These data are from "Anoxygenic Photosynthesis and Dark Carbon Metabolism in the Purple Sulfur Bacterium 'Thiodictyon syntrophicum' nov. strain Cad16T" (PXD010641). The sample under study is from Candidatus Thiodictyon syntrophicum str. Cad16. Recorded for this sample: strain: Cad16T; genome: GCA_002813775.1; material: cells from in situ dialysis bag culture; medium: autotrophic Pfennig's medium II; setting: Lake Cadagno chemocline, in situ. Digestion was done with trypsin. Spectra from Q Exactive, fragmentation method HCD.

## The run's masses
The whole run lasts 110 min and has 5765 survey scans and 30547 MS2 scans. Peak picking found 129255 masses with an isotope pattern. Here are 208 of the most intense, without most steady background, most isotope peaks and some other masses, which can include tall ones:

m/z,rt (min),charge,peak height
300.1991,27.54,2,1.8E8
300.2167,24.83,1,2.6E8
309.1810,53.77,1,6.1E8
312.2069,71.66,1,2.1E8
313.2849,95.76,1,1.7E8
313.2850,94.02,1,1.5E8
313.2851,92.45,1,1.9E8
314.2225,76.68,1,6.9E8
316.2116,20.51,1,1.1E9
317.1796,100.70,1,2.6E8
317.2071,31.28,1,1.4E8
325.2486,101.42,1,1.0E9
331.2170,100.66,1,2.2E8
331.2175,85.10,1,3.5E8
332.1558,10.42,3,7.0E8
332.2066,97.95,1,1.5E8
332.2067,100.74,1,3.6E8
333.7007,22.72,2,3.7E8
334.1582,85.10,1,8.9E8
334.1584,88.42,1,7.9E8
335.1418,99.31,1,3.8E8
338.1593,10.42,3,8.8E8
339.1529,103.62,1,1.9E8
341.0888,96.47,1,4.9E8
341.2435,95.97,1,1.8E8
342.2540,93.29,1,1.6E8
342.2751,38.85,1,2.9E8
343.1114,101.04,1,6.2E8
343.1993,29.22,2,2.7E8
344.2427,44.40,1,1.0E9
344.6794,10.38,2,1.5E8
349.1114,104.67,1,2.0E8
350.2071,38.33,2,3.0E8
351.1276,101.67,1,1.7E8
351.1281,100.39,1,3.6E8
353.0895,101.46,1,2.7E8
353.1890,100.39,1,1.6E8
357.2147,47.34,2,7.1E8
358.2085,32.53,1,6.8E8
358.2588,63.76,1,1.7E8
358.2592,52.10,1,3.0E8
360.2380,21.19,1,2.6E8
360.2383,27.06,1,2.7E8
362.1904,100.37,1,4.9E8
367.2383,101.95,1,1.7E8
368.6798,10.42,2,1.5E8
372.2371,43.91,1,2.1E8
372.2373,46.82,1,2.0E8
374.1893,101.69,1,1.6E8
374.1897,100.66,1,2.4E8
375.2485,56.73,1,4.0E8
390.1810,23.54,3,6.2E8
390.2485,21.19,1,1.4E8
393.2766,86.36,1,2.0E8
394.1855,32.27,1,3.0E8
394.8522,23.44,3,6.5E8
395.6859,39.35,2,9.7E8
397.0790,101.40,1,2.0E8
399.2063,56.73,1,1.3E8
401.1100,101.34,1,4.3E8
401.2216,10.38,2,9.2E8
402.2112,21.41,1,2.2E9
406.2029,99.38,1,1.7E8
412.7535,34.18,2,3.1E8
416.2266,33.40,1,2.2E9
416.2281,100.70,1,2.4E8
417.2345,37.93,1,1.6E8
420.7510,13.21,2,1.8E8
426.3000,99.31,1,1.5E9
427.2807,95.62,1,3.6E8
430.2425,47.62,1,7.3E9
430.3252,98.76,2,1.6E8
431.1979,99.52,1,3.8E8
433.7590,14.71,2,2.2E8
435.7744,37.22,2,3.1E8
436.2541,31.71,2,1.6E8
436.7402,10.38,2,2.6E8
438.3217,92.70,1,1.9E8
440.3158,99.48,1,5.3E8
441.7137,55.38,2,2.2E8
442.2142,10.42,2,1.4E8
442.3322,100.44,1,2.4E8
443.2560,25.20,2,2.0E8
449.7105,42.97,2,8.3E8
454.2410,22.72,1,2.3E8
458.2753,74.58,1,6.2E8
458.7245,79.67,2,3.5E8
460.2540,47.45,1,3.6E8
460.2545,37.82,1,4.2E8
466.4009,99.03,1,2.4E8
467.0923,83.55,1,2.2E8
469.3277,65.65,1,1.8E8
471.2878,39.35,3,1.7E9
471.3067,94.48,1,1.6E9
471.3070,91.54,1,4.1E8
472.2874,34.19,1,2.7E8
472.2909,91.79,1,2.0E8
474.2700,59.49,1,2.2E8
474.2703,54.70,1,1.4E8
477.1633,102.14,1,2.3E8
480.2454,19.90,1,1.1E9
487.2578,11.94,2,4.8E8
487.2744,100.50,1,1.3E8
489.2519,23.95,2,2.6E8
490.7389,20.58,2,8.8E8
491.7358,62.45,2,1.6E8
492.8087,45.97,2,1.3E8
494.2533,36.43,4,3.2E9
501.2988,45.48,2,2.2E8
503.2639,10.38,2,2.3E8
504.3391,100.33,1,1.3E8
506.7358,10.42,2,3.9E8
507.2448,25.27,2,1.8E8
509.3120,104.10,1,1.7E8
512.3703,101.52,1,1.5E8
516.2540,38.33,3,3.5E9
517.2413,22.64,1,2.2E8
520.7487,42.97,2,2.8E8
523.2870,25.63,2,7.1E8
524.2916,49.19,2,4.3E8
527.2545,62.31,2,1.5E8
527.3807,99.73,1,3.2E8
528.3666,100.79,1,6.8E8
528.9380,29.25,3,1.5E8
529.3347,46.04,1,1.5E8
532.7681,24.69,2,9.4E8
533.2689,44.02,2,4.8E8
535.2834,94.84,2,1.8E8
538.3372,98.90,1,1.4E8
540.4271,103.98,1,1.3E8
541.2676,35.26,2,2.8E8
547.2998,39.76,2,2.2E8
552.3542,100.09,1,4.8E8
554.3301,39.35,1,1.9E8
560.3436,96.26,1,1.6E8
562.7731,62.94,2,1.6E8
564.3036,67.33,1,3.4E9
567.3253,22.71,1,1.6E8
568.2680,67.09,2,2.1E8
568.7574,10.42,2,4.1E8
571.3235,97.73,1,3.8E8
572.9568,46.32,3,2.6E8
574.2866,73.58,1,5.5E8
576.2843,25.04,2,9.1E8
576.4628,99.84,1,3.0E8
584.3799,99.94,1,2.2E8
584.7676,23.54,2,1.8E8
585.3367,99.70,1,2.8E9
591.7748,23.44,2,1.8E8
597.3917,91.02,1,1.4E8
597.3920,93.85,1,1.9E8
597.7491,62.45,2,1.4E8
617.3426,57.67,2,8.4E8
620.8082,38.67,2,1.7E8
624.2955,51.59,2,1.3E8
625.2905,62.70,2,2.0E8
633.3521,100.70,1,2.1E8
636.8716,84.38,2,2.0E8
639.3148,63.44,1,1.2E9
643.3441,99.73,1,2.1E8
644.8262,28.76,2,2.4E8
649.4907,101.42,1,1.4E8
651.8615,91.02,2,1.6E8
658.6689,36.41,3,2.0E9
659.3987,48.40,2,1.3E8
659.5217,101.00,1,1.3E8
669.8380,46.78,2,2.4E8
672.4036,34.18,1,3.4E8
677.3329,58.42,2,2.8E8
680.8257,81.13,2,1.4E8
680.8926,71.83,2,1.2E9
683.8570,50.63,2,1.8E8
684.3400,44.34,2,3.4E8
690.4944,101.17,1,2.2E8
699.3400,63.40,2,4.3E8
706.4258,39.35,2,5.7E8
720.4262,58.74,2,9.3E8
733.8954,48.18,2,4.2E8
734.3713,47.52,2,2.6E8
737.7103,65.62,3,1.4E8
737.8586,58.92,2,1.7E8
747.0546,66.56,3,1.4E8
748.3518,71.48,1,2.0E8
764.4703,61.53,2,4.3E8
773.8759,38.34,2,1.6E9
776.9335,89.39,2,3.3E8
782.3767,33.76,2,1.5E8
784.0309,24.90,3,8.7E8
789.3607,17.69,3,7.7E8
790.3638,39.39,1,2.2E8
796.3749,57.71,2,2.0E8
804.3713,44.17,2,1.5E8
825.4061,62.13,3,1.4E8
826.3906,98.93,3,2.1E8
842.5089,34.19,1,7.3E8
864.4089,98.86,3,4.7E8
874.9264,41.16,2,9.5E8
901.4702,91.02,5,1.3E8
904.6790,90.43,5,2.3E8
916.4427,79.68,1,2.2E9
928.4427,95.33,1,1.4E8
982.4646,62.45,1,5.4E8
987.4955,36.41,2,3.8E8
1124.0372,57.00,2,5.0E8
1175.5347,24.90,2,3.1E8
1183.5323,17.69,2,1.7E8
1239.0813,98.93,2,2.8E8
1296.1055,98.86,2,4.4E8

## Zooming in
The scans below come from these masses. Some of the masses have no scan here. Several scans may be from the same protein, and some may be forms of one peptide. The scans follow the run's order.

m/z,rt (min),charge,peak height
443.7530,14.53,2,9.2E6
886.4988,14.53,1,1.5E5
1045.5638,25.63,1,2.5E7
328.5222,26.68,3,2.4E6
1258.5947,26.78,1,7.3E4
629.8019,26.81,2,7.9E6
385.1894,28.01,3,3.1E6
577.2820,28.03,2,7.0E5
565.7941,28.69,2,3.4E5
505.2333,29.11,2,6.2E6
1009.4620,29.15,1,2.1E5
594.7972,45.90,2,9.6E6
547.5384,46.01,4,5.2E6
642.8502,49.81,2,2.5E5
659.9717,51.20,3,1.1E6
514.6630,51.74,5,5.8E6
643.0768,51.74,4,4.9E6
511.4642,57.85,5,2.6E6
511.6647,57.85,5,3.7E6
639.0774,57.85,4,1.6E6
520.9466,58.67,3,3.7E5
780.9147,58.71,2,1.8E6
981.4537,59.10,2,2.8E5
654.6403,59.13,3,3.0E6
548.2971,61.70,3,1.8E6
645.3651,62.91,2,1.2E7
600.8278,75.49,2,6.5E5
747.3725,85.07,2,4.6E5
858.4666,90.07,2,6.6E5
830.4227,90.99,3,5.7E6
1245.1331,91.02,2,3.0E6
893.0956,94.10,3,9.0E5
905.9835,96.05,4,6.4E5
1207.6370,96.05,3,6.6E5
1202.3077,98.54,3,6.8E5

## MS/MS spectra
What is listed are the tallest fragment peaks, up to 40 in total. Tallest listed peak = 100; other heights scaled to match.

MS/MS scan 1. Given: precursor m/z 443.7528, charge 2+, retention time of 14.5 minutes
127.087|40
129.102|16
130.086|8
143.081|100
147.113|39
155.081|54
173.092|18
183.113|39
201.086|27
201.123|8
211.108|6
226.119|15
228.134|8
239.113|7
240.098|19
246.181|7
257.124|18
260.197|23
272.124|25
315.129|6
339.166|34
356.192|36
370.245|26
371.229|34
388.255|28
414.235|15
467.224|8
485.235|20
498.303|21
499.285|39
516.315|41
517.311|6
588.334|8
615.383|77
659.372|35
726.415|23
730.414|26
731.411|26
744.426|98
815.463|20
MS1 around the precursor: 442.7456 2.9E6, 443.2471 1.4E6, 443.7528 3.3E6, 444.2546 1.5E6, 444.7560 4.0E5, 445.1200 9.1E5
Hits:
1. AAEVQQLK (confidence 0.99)
Fragment ions:
129.102 y_1-H2O
130.086 y_1-NH3
143.081 b_2
147.113 y_1
173.092 int(AE-CO)
201.086 int(AE)
228.134 int(VQ)
257.124 int(QQ)
260.197 y_2
272.124 b_3
356.192 int(VQQ)
370.245 y_3-H2O
371.229 y_3-NH3
388.255 y_3
485.235 int(EVQQ)
498.303 y_4-H2O
499.285 y_4-NH3
516.315 y_4
615.383 y_5
726.415 y_6-H2O
744.426 y_6
815.463 y_7

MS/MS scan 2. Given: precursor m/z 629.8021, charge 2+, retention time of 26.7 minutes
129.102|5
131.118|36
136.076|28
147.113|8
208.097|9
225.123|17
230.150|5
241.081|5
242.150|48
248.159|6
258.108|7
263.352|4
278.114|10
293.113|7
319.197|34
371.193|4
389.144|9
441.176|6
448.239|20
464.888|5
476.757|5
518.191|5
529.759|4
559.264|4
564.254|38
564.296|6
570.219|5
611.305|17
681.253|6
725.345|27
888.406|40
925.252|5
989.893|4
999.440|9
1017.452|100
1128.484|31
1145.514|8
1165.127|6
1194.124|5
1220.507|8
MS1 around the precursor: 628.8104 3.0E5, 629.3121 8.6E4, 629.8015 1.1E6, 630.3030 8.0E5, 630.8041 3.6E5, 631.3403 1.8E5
Hits:
1. IQEYNYEATK (confidence 0.99)
Fragment ions:
129.102 y_1-H2O
136.076 Imm-Y
147.113 y_1
225.123 b_2-NH3
230.150 y_2-H2O
242.150 b_2
248.159 y_2
258.108 int(QE)
278.114 int(YN)
293.113 int(EY)
319.197 y_3
371.193 b_3
441.176 int(YNY)
448.239 y_4
564.254 y_9-H2O^2
570.219 int(EYNY)
611.305 y_5
725.345 y_6
888.406 y_7
999.440 y_8-H2O
1017.452 y_8
1128.484 y_9-NH3
1145.514 y_9

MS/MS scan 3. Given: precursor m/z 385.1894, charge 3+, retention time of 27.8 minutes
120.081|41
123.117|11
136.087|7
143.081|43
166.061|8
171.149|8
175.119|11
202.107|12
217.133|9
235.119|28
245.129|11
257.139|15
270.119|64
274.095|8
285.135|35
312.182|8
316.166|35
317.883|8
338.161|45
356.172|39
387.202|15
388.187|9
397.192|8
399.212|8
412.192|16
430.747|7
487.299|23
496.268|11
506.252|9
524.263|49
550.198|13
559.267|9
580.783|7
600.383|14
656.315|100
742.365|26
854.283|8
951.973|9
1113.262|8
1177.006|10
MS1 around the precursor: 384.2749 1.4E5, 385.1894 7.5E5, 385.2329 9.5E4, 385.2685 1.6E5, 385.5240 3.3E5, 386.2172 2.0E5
Hits:
1. AAAFHPFAAHN (confidence 0.99)
Fragment ions:
120.081 Imm-F
143.081 b_2
270.119 y_2
316.166 int(PFA)
356.172 int(AFH)
387.202 int(PFAA)
397.192 y_7^2
412.192 y_4
506.252 y_9^2
524.263 int(PFAAH)
559.267 y_5
656.315 y_6
742.365 b_7

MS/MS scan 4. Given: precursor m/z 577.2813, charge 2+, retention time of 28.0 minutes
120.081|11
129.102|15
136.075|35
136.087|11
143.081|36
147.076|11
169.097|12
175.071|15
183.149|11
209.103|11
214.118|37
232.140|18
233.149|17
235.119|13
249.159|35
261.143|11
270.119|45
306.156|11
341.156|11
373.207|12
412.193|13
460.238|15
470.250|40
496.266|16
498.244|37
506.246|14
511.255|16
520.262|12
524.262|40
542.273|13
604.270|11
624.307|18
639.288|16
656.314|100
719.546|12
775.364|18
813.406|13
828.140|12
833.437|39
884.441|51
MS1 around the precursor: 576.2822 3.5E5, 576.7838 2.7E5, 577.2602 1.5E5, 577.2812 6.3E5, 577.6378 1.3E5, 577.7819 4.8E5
The same neutral mass as scan 3, at another charge and at about the same time. The peaks in common include scan 3's b_2, y_2, y_4, y_6 and y_9^2.
Hits:
1. AAAFHPFAAHN (confidence 0.99)
Fragment ions:
120.081 Imm-F
143.081 b_2
209.103 int(AH)
214.118 b_3
235.119 int(HP)
270.119 y_2
341.156 y_3
412.193 y_4
470.250 a_5
498.244 b_5
506.246 y_9^2
511.255 b_10^2
524.262 int(PFAAH)
639.288 y_6-NH3
656.314 y_6
813.406 b_8
884.441 b_9

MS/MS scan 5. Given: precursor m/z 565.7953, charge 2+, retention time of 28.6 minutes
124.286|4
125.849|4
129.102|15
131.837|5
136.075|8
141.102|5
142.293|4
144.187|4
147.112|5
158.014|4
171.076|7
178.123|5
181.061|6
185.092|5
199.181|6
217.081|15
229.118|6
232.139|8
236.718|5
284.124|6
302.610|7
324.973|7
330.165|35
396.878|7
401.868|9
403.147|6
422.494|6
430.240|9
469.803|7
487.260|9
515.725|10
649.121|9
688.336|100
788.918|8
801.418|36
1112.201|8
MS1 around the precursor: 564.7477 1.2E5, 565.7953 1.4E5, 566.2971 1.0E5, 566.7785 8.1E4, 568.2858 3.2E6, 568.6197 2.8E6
Hits:
1. TDIISNGPASR (confidence 0.99)
Fragment ions:
217.081 b_2
229.118 int(DI)
330.165 b_3
430.240 y_4
487.260 y_5
688.336 y_7
801.418 y_8

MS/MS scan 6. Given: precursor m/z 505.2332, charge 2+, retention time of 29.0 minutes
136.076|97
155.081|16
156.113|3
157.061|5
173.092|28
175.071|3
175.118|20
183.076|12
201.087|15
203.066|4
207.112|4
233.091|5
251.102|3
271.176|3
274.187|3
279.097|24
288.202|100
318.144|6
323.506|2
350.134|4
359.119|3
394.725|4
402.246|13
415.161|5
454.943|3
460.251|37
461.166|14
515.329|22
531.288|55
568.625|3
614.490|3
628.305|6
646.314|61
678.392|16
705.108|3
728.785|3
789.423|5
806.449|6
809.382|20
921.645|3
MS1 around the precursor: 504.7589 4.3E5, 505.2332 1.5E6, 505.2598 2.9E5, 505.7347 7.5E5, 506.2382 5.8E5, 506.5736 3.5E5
Hits:
1. EAYDAGDLR (confidence 0.99)
Fragment ions:
136.076 Imm-Y
173.092 a_2
175.118 y_1
183.076 b_2-H2O
201.087 b_2
251.102 int(YD-CO)
271.176 y_2-NH3
279.097 int(YD)
288.202 y_2
350.134 int(AYD)
359.119 int(DAGD)
460.251 y_4
461.166 b_4-H2O
531.288 y_5
628.305 y_6-H2O
646.314 y_6
809.382 y_7

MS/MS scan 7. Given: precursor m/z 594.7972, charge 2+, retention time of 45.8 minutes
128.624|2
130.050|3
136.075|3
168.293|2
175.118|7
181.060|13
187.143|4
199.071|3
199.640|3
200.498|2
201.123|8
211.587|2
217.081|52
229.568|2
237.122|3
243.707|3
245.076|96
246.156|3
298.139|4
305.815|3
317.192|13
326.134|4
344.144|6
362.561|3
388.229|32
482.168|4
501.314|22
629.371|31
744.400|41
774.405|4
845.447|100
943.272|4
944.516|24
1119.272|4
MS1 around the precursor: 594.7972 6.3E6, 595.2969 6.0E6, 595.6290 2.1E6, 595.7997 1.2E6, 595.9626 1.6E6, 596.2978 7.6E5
Hits:
1. DEVTDQLAAAR (confidence 0.99)
Fragment ions:
175.118 y_1
201.123 int(VT)
217.081 a_2
245.076 b_2
246.156 y_2
317.192 y_3
326.134 b_3-H2O
344.144 b_3
388.229 y_4
501.314 y_5
629.371 y_6
744.400 y_7
845.447 y_8
944.516 y_9

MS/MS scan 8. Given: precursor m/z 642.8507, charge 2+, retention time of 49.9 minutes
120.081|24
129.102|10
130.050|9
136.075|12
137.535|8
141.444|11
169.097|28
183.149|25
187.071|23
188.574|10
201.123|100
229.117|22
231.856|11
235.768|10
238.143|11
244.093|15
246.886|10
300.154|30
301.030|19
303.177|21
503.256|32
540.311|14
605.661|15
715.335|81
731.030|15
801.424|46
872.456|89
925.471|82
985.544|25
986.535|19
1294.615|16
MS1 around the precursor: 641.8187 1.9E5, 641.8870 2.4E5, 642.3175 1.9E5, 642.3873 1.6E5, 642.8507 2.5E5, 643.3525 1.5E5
Hits:
1. GELLAANLEAQR (confidence 0.99)
Fragment ions:
187.071 b_2
300.154 b_3
303.177 y_2
503.256 y_4
801.424 y_7
872.456 y_8
985.544 y_9

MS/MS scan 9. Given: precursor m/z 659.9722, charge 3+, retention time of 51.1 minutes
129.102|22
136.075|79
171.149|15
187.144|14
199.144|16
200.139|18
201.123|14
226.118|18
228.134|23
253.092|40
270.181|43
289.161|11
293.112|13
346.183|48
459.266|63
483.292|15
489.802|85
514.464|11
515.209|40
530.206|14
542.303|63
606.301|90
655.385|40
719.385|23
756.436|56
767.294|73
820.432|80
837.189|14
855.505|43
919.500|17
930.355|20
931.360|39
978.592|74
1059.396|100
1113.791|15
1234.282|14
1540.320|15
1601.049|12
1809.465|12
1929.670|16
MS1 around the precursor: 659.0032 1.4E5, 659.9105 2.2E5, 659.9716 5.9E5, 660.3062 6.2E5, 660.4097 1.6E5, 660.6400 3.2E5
Hits:
1. HDPQSSDYEVTLM[Oxidation]IGNR (confidence 0.99)
Fragment ions:
136.075 Imm-Y
201.123 int(VT)
226.118 int(PQ)
253.092 b_2
289.161 y_2
293.112 int(YE)
346.183 y_3
459.266 y_4
515.209 int(PQSSD)
530.206 b_9^2
542.303 y_5-CH4SO
606.301 y_5
655.385 y_6-CH4SO
719.385 y_6
756.436 y_7-CH4SO
767.294 b_7
820.432 y_7
855.505 y_8-CH4SO
919.500 y_8
930.355 b_8
1059.396 b_9

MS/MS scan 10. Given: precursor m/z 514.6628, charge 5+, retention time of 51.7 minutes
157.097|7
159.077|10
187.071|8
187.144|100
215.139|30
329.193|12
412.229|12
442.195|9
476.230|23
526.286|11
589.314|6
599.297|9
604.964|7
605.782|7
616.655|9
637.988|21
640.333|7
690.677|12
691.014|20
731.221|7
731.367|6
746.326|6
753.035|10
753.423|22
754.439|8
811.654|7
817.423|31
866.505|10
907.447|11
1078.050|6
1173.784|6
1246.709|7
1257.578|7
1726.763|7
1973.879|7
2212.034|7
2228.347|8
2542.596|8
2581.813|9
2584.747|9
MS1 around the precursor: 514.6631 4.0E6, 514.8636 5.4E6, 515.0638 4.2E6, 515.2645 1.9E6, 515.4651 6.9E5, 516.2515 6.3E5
Hits:
1. TLVGESAVGDHHEVAHIDLIM[Oxidation]GPR (confidence 0.90)
Fragment ions:
157.097 int(VG)
159.077 int(SA)
187.071 int(GE)
187.144 a_2
215.139 b_2
329.193 y_3
412.229 y_4-CH4SO
476.230 y_4
589.314 y_5
604.964 y_16^3
637.988 y_17^3
640.333 b_7-H2O
690.677 y_19^3
691.014 y_19^3 iso1
753.423 y_7-CH4SO
817.423 y_7
866.505 y_8-CH4SO

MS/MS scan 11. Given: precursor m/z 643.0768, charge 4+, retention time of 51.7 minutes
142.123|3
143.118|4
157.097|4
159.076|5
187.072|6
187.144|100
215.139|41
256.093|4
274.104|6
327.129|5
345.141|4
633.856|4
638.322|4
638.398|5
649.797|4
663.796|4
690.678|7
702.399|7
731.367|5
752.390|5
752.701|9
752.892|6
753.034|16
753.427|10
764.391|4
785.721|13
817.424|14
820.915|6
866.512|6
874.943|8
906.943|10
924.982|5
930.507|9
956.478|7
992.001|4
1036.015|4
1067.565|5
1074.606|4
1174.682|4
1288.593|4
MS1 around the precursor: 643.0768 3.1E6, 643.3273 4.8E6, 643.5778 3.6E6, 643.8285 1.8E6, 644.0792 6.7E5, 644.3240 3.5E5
Same neutral mass as scan 10, at another charge and at about the same time. Recurring here: that scan's b_2, y_7 and y_19^3.
Hits:
1. TLVGESAVGDHHEVAHIDLIM[Oxidation]GPR (confidence 0.99)
Fragment ions:
157.097 int(VG)
159.076 int(SA)
187.072 int(GE)
187.144 a_2
215.139 b_2
256.093 int(GES-H2O)
274.104 int(GES)
345.141 int(GESA)
638.398 y_6-CH4SO
690.678 y_19^3
702.399 y_6
752.390 y_13^2
752.701 y_21^3
752.892 y_13^2 iso1
753.034 y_21^3 iso1
753.427 y_7-CH4SO
785.721 y_22^3
817.424 y_7
820.915 y_14^2
866.512 y_8-CH4SO
874.943 y_16-CH4SO^2
906.943 y_16^2
930.507 y_8
956.478 y_17^2
992.001 y_18^2
1067.565 y_9
1074.606 y_10-CH4SO

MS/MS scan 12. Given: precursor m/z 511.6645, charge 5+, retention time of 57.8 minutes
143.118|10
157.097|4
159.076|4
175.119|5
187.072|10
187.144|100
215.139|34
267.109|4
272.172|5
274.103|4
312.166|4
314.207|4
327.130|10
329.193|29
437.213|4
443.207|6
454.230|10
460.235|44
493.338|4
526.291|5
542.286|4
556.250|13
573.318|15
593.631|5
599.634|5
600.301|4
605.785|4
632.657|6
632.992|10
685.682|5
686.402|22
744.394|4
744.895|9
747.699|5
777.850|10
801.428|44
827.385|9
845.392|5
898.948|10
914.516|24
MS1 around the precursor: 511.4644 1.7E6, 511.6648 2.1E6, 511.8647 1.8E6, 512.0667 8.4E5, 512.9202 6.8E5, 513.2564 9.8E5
Hits:
1. TLVGESAVGDHHEVAHIDLIMGPR at M+1 (confidence 0.99)
Fragment ions:
157.097 int(VG)
159.076 int(SA)
175.119 y_1
187.072 int(GE)
187.144 a_2
215.139 b_2
267.109 int(HE)
272.172 y_2
274.103 int(GES)
312.166 y_3-NH3
314.207 b_3
329.193 y_3
437.213 int(HEVA)
443.207 y_4-NH3
460.235 y_4
526.291 y_9^2
542.286 y_14^3
573.318 y_5
599.634 y_16^3
632.657 y_17^3
632.992 y_17^3 iso1
686.402 y_6
744.394 y_13^2
744.895 y_13^2 iso1
801.428 y_7
898.948 y_16^2
914.516 y_8

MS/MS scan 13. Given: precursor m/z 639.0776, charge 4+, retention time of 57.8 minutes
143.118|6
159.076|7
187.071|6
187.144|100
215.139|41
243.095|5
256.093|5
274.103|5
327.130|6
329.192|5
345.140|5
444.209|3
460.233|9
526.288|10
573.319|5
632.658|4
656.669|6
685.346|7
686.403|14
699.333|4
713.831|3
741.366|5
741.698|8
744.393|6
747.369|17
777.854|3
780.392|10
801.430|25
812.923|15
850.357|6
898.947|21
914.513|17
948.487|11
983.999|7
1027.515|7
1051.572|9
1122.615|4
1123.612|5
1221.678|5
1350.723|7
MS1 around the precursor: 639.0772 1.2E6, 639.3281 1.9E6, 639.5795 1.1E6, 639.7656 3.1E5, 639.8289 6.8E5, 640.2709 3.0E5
Compared with scan 10, the neutral mass is about 16.00 Da lighter. Shared peaks include scan 10's b_2 and y_3. Shifted by that mass, divided by the ion's charge: scan 10's y_4 to 460.233, y_5 to 573.319, y_7 to 801.430, y_17^3 to 632.658, y_19^3 to 685.346.
Hits:
1. TLVGESAVGDHHEVAHIDLIMGPR (confidence 0.99)
Fragment ions:
159.076 int(SA)
187.071 int(GE)
187.144 a_2
215.139 b_2
256.093 int(GES-H2O)
274.103 int(GES)
329.192 y_3
345.140 int(GESA)
460.233 y_4
526.288 y_9^2
573.319 y_5
632.658 y_17^3
685.346 y_19^3
686.403 y_6
744.393 y_13^2
747.369 y_21^3
780.392 y_22^3
801.430 y_7
812.923 y_14^2
898.947 y_16^2
914.513 y_8
948.487 y_17^2
983.999 y_18^2
1027.515 y_19^2
1051.572 y_9
1122.615 y_10
1123.612 y_10 iso1
1221.678 y_11
1350.723 y_12

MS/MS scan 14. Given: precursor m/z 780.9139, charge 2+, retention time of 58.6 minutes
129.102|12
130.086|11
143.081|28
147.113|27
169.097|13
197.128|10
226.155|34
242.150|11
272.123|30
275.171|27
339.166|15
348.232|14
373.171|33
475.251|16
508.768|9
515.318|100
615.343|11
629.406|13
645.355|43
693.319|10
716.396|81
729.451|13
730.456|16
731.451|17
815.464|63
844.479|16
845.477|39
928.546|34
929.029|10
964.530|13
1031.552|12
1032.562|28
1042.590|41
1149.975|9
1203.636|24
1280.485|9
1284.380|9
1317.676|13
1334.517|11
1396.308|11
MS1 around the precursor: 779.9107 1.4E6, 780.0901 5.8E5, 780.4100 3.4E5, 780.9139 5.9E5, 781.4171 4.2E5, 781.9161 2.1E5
Hits:
1. STTTQNLVAGLAEAGK (confidence 0.99)
Fragment ions:
129.102 y_1-H2O
130.086 y_1-NH3
147.113 y_1
242.150 int(AGL)
272.123 b_3-H2O
275.171 y_3
373.171 b_4-H2O
475.251 y_5
645.355 y_7
716.396 y_8
815.464 y_9
928.546 y_10
1042.590 y_11

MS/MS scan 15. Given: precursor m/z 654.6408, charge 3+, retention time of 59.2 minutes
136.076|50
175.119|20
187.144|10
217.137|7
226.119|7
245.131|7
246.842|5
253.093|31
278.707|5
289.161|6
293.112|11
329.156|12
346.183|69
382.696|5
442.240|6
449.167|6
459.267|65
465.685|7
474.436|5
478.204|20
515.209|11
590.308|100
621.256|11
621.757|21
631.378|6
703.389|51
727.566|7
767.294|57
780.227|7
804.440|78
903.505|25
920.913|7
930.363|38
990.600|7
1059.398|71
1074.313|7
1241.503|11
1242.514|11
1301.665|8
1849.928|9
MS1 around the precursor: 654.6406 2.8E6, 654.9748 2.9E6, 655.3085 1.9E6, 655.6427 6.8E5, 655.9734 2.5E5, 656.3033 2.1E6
Compared with scan 9, this peptide measures about 15.99 Da lighter. Recurring here: scan 9's b_2, b_7, b_8, b_9, y_2, y_3 and y_4. Moved by the same mass: scan 9's y_5 to 590.308, y_6 to 703.389, y_7 to 804.440, y_8 to 903.505.
Hits:
1. HDPQSSDYEVTLMIGNR (confidence 0.99)
Fragment ions:
136.076 Imm-Y
175.119 y_1
217.137 int(LM-CO)
226.119 int(PQ)
245.131 int(LM)
253.093 b_2
289.161 y_2
293.112 int(YE)
329.156 y_3-NH3
346.183 y_3
442.240 y_4-NH3
459.267 y_4
465.685 b_8^2
478.204 b_4
515.209 int(PQSSD)
590.308 y_5
621.256 b_11-H2O^2
703.389 y_6
767.294 b_7
804.440 y_7
903.505 y_8
930.363 b_8
1059.398 b_9
1241.503 b_11-H2O
1242.514 b_11-H2O iso1

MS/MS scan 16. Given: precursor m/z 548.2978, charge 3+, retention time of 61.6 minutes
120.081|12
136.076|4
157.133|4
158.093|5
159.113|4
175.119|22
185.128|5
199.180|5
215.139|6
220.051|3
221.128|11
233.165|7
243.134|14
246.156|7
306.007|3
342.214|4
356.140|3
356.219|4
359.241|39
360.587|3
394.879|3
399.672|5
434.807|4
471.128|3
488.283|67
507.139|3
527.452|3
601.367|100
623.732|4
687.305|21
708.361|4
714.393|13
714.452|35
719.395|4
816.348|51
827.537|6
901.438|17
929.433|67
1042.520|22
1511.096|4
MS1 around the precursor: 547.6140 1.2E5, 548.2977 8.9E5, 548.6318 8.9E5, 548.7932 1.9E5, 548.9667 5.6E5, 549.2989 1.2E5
Hits:
1. NTAREDELIIELAR (confidence 0.99)
Fragment ions:
157.133 int(LA-CO)
158.093 y_1-NH3
175.119 y_1
185.128 int(LA)
215.139 int(EL-CO)
243.134 int(EL)
246.156 y_2
342.214 y_3-NH3
356.219 int(ELI)
359.241 y_3
399.672 b_7-H2O^2
488.283 y_4
601.367 y_5
687.305 b_6
714.393 y_12^2
714.452 y_6
816.348 b_7
827.537 y_7
901.438 a_8
929.433 b_8
1042.520 b_9

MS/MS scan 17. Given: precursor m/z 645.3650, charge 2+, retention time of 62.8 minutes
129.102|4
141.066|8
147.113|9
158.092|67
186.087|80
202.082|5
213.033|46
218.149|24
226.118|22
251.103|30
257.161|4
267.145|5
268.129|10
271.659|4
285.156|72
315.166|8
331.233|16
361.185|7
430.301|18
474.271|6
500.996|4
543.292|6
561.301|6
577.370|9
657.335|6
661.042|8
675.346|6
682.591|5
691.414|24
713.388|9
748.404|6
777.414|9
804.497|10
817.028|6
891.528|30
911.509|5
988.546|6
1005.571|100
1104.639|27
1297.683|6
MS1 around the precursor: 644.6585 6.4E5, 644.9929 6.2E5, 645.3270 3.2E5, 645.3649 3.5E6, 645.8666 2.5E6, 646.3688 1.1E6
Hits:
1. NAVNSLNFVIAK (confidence 0.99)
Fragment ions:
129.102 y_1-H2O
147.113 y_1
158.092 a_2
186.087 b_2
202.082 int(NS)
218.149 y_2
257.161 a_3
267.145 b_3-H2O
268.129 b_3-NH3
285.156 b_3
315.166 int(NSL)
331.233 y_3
361.185 int(NFV)
430.301 y_4
474.271 int(LNFV)
577.370 y_5
691.414 y_6
804.497 y_7
891.528 y_8
988.546 y_9-NH3
1005.571 y_9
1104.639 y_10

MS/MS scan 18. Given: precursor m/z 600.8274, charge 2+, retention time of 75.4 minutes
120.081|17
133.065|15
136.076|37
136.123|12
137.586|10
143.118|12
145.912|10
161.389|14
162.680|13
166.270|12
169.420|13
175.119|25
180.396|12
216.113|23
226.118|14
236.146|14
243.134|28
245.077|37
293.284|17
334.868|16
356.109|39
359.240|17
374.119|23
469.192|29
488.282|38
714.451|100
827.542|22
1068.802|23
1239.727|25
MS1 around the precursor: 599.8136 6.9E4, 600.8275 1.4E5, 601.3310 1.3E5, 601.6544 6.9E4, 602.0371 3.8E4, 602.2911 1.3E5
Against scan 16, this peptide measures about 442.23 Da lighter. The peaks in common include that scan's y_1, y_3, y_4, y_6 and y_7. Moved by the same mass: that scan's b_6 to 245.077 (b_2 here), b_7 to 374.119 (b_3 here).
Hits:
1. EDELIIELAR (confidence 0.99)
Fragment ions:
175.119 y_1
243.134 int(EL)
245.077 b_2
356.109 b_3-H2O
359.240 y_3
374.119 b_3
469.192 b_4-H2O
488.282 y_4
714.451 y_6
827.542 y_7

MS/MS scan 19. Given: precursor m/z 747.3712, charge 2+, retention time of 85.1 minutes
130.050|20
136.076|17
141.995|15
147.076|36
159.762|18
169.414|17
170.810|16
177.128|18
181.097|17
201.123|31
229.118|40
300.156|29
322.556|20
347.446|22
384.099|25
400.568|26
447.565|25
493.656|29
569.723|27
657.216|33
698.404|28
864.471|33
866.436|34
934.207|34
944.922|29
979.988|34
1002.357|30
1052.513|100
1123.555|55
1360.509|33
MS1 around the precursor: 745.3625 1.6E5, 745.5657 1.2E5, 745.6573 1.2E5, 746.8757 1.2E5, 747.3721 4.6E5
Hits:
1. DIAAAWNTFETVR (confidence 0.90)
Fragment ions:
201.123 a_2
229.118 b_2
300.156 b_3
866.436 y_7
1052.513 y_8
1123.555 y_9

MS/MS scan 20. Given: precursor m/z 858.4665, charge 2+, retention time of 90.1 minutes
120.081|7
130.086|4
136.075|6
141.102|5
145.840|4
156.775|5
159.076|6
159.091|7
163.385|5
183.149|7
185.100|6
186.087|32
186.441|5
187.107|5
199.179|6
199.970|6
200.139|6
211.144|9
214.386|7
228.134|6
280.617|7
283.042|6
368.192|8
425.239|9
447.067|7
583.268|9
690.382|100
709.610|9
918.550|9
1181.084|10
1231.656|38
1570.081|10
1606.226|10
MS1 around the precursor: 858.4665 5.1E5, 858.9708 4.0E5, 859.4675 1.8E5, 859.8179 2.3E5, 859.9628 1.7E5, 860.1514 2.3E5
Hits:
1. ANLSVAEDIIPIGEFK (confidence 0.60)
Fragment ions:
120.081 Imm-F
130.086 y_1-NH3
183.149 int(IP-CO)
186.087 b_2
187.107 int(SV)
200.139 int(NL-CO)
211.144 int(IP)
228.134 int(NL)
368.192 b_4-H2O
690.382 y_6
1231.656 y_11

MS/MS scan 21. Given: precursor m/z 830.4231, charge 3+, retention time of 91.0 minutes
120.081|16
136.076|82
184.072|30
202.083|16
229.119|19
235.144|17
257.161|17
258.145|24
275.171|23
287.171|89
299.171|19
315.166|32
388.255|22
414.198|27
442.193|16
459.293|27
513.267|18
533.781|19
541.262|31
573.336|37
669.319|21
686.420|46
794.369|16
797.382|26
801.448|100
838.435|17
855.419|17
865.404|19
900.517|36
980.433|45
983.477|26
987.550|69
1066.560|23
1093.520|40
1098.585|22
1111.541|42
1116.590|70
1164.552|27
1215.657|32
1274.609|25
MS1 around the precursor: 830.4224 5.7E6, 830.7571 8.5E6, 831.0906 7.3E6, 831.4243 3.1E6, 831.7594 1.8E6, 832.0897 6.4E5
Hits:
1. GSGLPDGTAVQQYVESVDLNALQK (confidence 0.99)
Fragment ions:
136.076 Imm-Y
184.072 b_3-H2O
202.083 b_3
229.119 int(VE)
257.161 y_2-H2O
258.145 y_2-NH3
275.171 y_2
287.171 y_5^2
299.171 int(AVQ)
315.166 b_4
388.255 y_3
414.198 int(DLNA)
442.193 int(PDGTA)
459.293 y_4
541.262 int(PDGTAV)
573.336 y_5
686.420 y_6
801.448 y_7
855.419 b_10
900.517 y_8
983.477 b_11
987.550 y_9
1093.520 b_12-H2O
1098.585 y_10-H2O
1111.541 b_12
1116.590 y_10
1215.657 y_11
1274.609 b_13

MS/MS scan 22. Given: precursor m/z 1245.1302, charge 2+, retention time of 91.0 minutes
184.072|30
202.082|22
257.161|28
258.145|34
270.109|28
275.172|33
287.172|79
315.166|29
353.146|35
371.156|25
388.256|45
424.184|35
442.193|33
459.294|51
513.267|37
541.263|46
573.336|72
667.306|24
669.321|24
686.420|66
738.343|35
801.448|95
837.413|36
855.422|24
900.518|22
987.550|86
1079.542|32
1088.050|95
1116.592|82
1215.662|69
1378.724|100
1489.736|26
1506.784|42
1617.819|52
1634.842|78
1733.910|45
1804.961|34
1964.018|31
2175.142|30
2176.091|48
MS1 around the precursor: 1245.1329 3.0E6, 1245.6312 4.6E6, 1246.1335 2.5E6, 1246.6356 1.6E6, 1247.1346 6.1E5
The same neutral mass as scan 21, at another charge and at about the same time. Shared peaks include scan 21's y_4, y_5, y_6, y_7, y_8, y_9, y_10 and y_11.
Hits:
1. GSGLPDGTAVQQYVESVDLNALQK (confidence 0.99)
Fragment ions:
184.072 b_3-H2O
202.082 b_3
257.161 y_2-H2O
258.145 y_2-NH3
270.109 int(PDG)
275.172 y_2
287.172 a_4
315.166 b_4
371.156 int(PDGT)
388.256 y_3
442.193 int(PDGTA)
459.294 y_4
541.263 int(PDGTAV)
573.336 y_5
667.306 b_8-H2O
686.420 y_6
738.343 b_9-H2O
801.448 y_7
837.413 b_10-H2O
855.422 b_10
900.518 y_8
987.550 y_9
1079.542 y_20-NH3^2
1088.050 y_20^2
1116.592 y_10
1215.662 y_11
1378.724 y_12
1506.784 y_13
1617.819 y_14-NH3
1634.842 y_14
1733.910 y_15
1804.961 y_16

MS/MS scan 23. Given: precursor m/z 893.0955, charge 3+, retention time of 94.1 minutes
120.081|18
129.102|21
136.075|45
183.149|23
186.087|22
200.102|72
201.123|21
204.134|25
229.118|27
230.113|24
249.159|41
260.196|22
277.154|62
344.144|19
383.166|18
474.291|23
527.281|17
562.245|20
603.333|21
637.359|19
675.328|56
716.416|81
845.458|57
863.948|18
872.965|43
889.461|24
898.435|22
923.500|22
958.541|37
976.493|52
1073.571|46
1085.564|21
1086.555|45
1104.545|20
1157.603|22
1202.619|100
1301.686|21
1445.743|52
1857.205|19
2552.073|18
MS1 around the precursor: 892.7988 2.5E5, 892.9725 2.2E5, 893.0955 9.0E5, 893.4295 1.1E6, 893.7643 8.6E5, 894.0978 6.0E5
Hits:
1. AQNSIMEMAANAGSVEDLELEDVLK (confidence 0.90)
Fragment ions:
129.102 y_1-H2O
186.087 int(AN)
200.102 b_2
201.123 int(SI)
229.118 int(VE)
260.196 y_2
344.144 int(VED)
383.166 b_4-H2O
474.291 y_4
603.333 y_5
716.416 y_6
845.458 y_7
958.541 y_8
1073.571 y_9
1202.619 y_10
1301.686 y_11
1445.743 y_13

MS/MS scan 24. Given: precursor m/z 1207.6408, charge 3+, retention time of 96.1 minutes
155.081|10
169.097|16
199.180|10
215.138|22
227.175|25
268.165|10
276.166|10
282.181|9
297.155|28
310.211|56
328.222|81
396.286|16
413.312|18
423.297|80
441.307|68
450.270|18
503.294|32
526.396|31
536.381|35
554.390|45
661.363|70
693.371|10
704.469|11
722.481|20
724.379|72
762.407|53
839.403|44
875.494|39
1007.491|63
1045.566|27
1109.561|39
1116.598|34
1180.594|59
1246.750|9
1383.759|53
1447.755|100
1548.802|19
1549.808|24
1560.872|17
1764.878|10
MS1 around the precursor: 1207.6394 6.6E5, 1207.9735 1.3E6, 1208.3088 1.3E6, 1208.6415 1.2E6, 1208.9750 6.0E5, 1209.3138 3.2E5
Hits:
1. LLTLLPAPLAGWQADPAQSETPGIASM[Oxidation]ITGTNLTR (confidence 0.99)
Fragment ions:
155.081 int(PG)
169.097 int(PA)
199.180 a_2
215.138 int(LT)
227.175 b_2
268.165 int(PGI)
276.166 y_2
282.181 int(LPA)
297.155 int(PAQ)
310.211 b_3-H2O
328.222 b_3
413.312 a_4
423.297 b_4-H2O
441.307 b_4
450.270 int(PAPLA)
503.294 y_4
526.396 a_5
536.381 b_5-H2O
554.390 b_5
661.363 y_6
704.469 b_7-H2O
722.481 b_7
724.379 y_14^2
762.407 y_7
875.494 y_8
1045.566 y_10-CH4SO
1109.561 y_10
1116.598 y_11-CH4SO
1180.594 y_11
1246.750 b_12
1383.759 y_14-CH4SO
1447.755 y_14
1548.802 y_15
1549.808 y_15 iso1
1560.872 b_15
1764.878 y_17

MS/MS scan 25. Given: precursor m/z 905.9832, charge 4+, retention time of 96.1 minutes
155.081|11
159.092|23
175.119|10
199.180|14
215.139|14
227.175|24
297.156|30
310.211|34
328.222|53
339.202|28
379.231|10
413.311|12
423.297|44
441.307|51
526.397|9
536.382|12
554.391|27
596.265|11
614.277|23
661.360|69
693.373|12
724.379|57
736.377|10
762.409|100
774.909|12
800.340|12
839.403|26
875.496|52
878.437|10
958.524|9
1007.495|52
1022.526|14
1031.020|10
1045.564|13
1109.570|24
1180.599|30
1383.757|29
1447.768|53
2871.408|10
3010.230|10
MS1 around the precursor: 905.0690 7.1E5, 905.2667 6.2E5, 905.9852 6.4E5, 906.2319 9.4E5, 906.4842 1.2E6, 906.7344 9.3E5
Same neutral mass as scan 24, at another charge and at about the same time. The peaks in common include that scan's b_5, y_6, y_7, y_8, y_10, y_11, y_14 and y_14^2.
Hits:
1. LLTLLPAPLAGWQADPAQSETPGIASM[Oxidation]ITGTNLTR (confidence 0.90)
Fragment ions:
155.081 int(PG)
159.092 Imm-W
175.119 y_1
199.180 a_2
215.139 int(LT)
227.175 b_2
297.156 int(PAQ)
310.211 b_3-H2O
328.222 b_3
339.202 int(PLAG)
379.231 int(LPAP)
413.311 a_4
423.297 b_4-H2O
441.307 b_4
526.397 a_5
536.382 b_5-H2O
554.391 b_5
614.277 int(PAQSET)
661.360 y_6
724.379 y_14^2
762.409 y_7
774.909 y_15^2
875.496 y_8
1022.526 y_9
1031.020 y_20^2
1045.564 y_10-CH4SO
1109.570 y_10
1180.599 y_11
1383.757 y_14-CH4SO
1447.768 y_14

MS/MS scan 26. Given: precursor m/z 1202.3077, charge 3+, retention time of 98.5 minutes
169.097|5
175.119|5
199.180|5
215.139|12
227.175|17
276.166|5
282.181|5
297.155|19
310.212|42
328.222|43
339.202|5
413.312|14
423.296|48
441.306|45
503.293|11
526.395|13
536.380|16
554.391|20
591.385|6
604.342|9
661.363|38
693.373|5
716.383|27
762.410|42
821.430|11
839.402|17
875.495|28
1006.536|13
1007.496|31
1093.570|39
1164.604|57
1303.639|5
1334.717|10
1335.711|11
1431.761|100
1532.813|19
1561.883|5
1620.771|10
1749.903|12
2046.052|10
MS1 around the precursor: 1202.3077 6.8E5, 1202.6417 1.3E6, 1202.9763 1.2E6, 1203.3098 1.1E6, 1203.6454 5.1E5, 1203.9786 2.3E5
Compared with scan 24, the neutral mass is about 16.00 Da lighter. Shared peaks include scan 24's b_3, b_4, b_5, y_2, y_4, y_6, y_7 and y_8. Moved by the same mass, divided by the ion's charge: that scan's y_10 to 1093.570, y_11 to 1164.604, y_14 to 1431.761, y_14^2 to 716.383, y_15 to 1532.813.
Hits:
1. LLTLLPAPLAGWQADPAQSETPGIASMITGTNLTR (confidence 0.99)
Fragment ions:
169.097 int(PA)
175.119 y_1
199.180 a_2
215.139 int(LT)
227.175 b_2
276.166 y_2
282.181 int(LPA)
297.155 int(PAQ)
310.212 b_3-H2O
328.222 b_3
339.202 int(PLAG)
413.312 a_4
423.296 b_4-H2O
441.306 b_4
503.293 y_4
526.395 a_5
536.380 b_5-H2O
554.391 b_5
604.342 y_5
661.363 y_6
716.383 y_14^2
762.410 y_7
875.495 y_8
1006.536 y_9
1093.570 y_10
1164.604 y_11
1334.717 y_13
1335.711 y_13 iso1
1431.761 y_14
1532.813 y_15

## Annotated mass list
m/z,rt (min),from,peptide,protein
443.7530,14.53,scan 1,AAEVQQLK,"5,6,7,8-tetrahydromethanopterin hydro-lyase (A0A2K8UIW8)"
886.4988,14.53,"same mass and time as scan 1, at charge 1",AAEVQQLK,"5,6,7,8-tetrahydromethanopterin hydro-lyase (A0A2K8UIW8)"
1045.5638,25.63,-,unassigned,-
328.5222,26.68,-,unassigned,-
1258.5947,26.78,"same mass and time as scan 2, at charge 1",IQEYNYEATK,"5,6,7,8-tetrahydromethanopterin hydro-lyase (A0A2K8UIW8)"
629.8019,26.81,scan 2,IQEYNYEATK,"5,6,7,8-tetrahydromethanopterin hydro-lyase (A0A2K8UIW8)"
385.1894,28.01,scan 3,AAAFHPFAAHN,"5,6,7,8-tetrahydromethanopterin hydro-lyase (A0A2K8UIW8)"
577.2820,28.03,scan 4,AAAFHPFAAHN,"5,6,7,8-tetrahydromethanopterin hydro-lyase (A0A2K8UIW8)"
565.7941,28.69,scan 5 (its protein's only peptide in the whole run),TDIISNGPASR,Short chain dehydrogenase (A0A2K8UKM6) (rests on one peptide)
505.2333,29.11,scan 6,EAYDAGDLR,Uncharacterized protein (A0A2K8UGV2)
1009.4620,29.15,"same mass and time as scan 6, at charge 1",EAYDAGDLR,Uncharacterized protein (A0A2K8UGV2)
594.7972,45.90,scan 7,DEVTDQLAAAR,Uncharacterized protein (A0A2K8UGV2)
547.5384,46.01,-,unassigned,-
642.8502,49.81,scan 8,GELLAANLEAQR,Uncharacterized protein (A0A2K8UBM0)
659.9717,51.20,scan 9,HDPQSSDYEVTLM[Oxidation]IGNR,Uncharacterized protein (A0A2K8UGV2)
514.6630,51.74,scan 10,TLVGESAVGDHHEVAHIDLIM[Oxidation]GPR,"5,6,7,8-tetrahydromethanopterin hydro-lyase (A0A2K8UIW8)"
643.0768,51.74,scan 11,TLVGESAVGDHHEVAHIDLIM[Oxidation]GPR,"5,6,7,8-tetrahydromethanopterin hydro-lyase (A0A2K8UIW8)"
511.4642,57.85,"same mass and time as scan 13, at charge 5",TLVGESAVGDHHEVAHIDLIMGPR,"5,6,7,8-tetrahydromethanopterin hydro-lyase (A0A2K8UIW8)"
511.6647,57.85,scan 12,TLVGESAVGDHHEVAHIDLIMGPR at M+1,"5,6,7,8-tetrahydromethanopterin hydro-lyase (A0A2K8UIW8)"
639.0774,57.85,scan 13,TLVGESAVGDHHEVAHIDLIMGPR,"5,6,7,8-tetrahydromethanopterin hydro-lyase (A0A2K8UIW8)"
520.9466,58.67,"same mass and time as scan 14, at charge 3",STTTQNLVAGLAEAGK,nifH
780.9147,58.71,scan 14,STTTQNLVAGLAEAGK,nifH
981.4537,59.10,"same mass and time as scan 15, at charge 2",HDPQSSDYEVTLMIGNR,Uncharacterized protein (A0A2K8UGV2)
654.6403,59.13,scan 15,HDPQSSDYEVTLMIGNR,Uncharacterized protein (A0A2K8UGV2)
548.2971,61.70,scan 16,NTAREDELIIELAR,nifH
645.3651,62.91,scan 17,NAVNSLNFVIAK,Uncharacterized protein (A0A2K8UGV2)
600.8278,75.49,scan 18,EDELIIELAR,nifH
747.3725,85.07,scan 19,DIAAAWNTFETVR,Uncharacterized protein (A0A2K8UBM0)
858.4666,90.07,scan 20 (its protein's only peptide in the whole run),ANLSVAEDIIPIGEFK (uncertain),"Antitoxin (A0A2K8UFU2), if the peptide is right (rests on one peptide)"
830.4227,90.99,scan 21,GSGLPDGTAVQQYVESVDLNALQK,Uncharacterized protein (A0A2K8UGV2)
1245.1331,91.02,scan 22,GSGLPDGTAVQQYVESVDLNALQK,Uncharacterized protein (A0A2K8UGV2)
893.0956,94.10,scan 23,AQNSIMEMAANAGSVEDLELEDVLK,nifH
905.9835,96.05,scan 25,LLTLLPAPLAGWQADPAQSETPGIASM[Oxidation]ITGTNLTR,Uncharacterized protein (A0A2K8UGV2)
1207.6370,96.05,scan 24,LLTLLPAPLAGWQADPAQSETPGIASM[Oxidation]ITGTNLTR,Uncharacterized protein (A0A2K8UGV2)
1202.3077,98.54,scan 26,LLTLLPAPLAGWQADPAQSETPGIASMITGTNLTR,Uncharacterized protein (A0A2K8UGV2)

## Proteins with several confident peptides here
- Scans 1, 2, 3, 4, 10, 11, 12 and 13: 4 peptides of 5,6,7,8-tetrahydromethanopterin hydro-lyase (THSYN_31765, A0A2K8UIW8, Candidatus Thiodictyon). These scans cover residues 7-30, 130-139 and 152-170 of its 170 residues.
- Scans 6, 7, 9, 15, 17, 21, 22, 24, 25 and 26: 6 peptides of Uncharacterized protein (THSYN_13565, A0A2K8UGV2, Candidatus Thiodictyon). These scans cover residues 10-41, 50-84, 138-154 and 161-184 of its 188 residues.
- Scans 8 and 19: 2 peptides of Uncharacterized protein (THSYN_19585, A0A2K8UBM0, Candidatus Thiodictyon). These scans cover residues 337-348 and 378-390 of its 440 residues.
- Scans 14, 16, 18 and 23: 4 peptides of Nitrogenase iron protein (nifH, A0A2K8U657, Candidatus Thiodictyon). These scans cover residues 17-32, 54-78 and 189-202 of its 291 residues.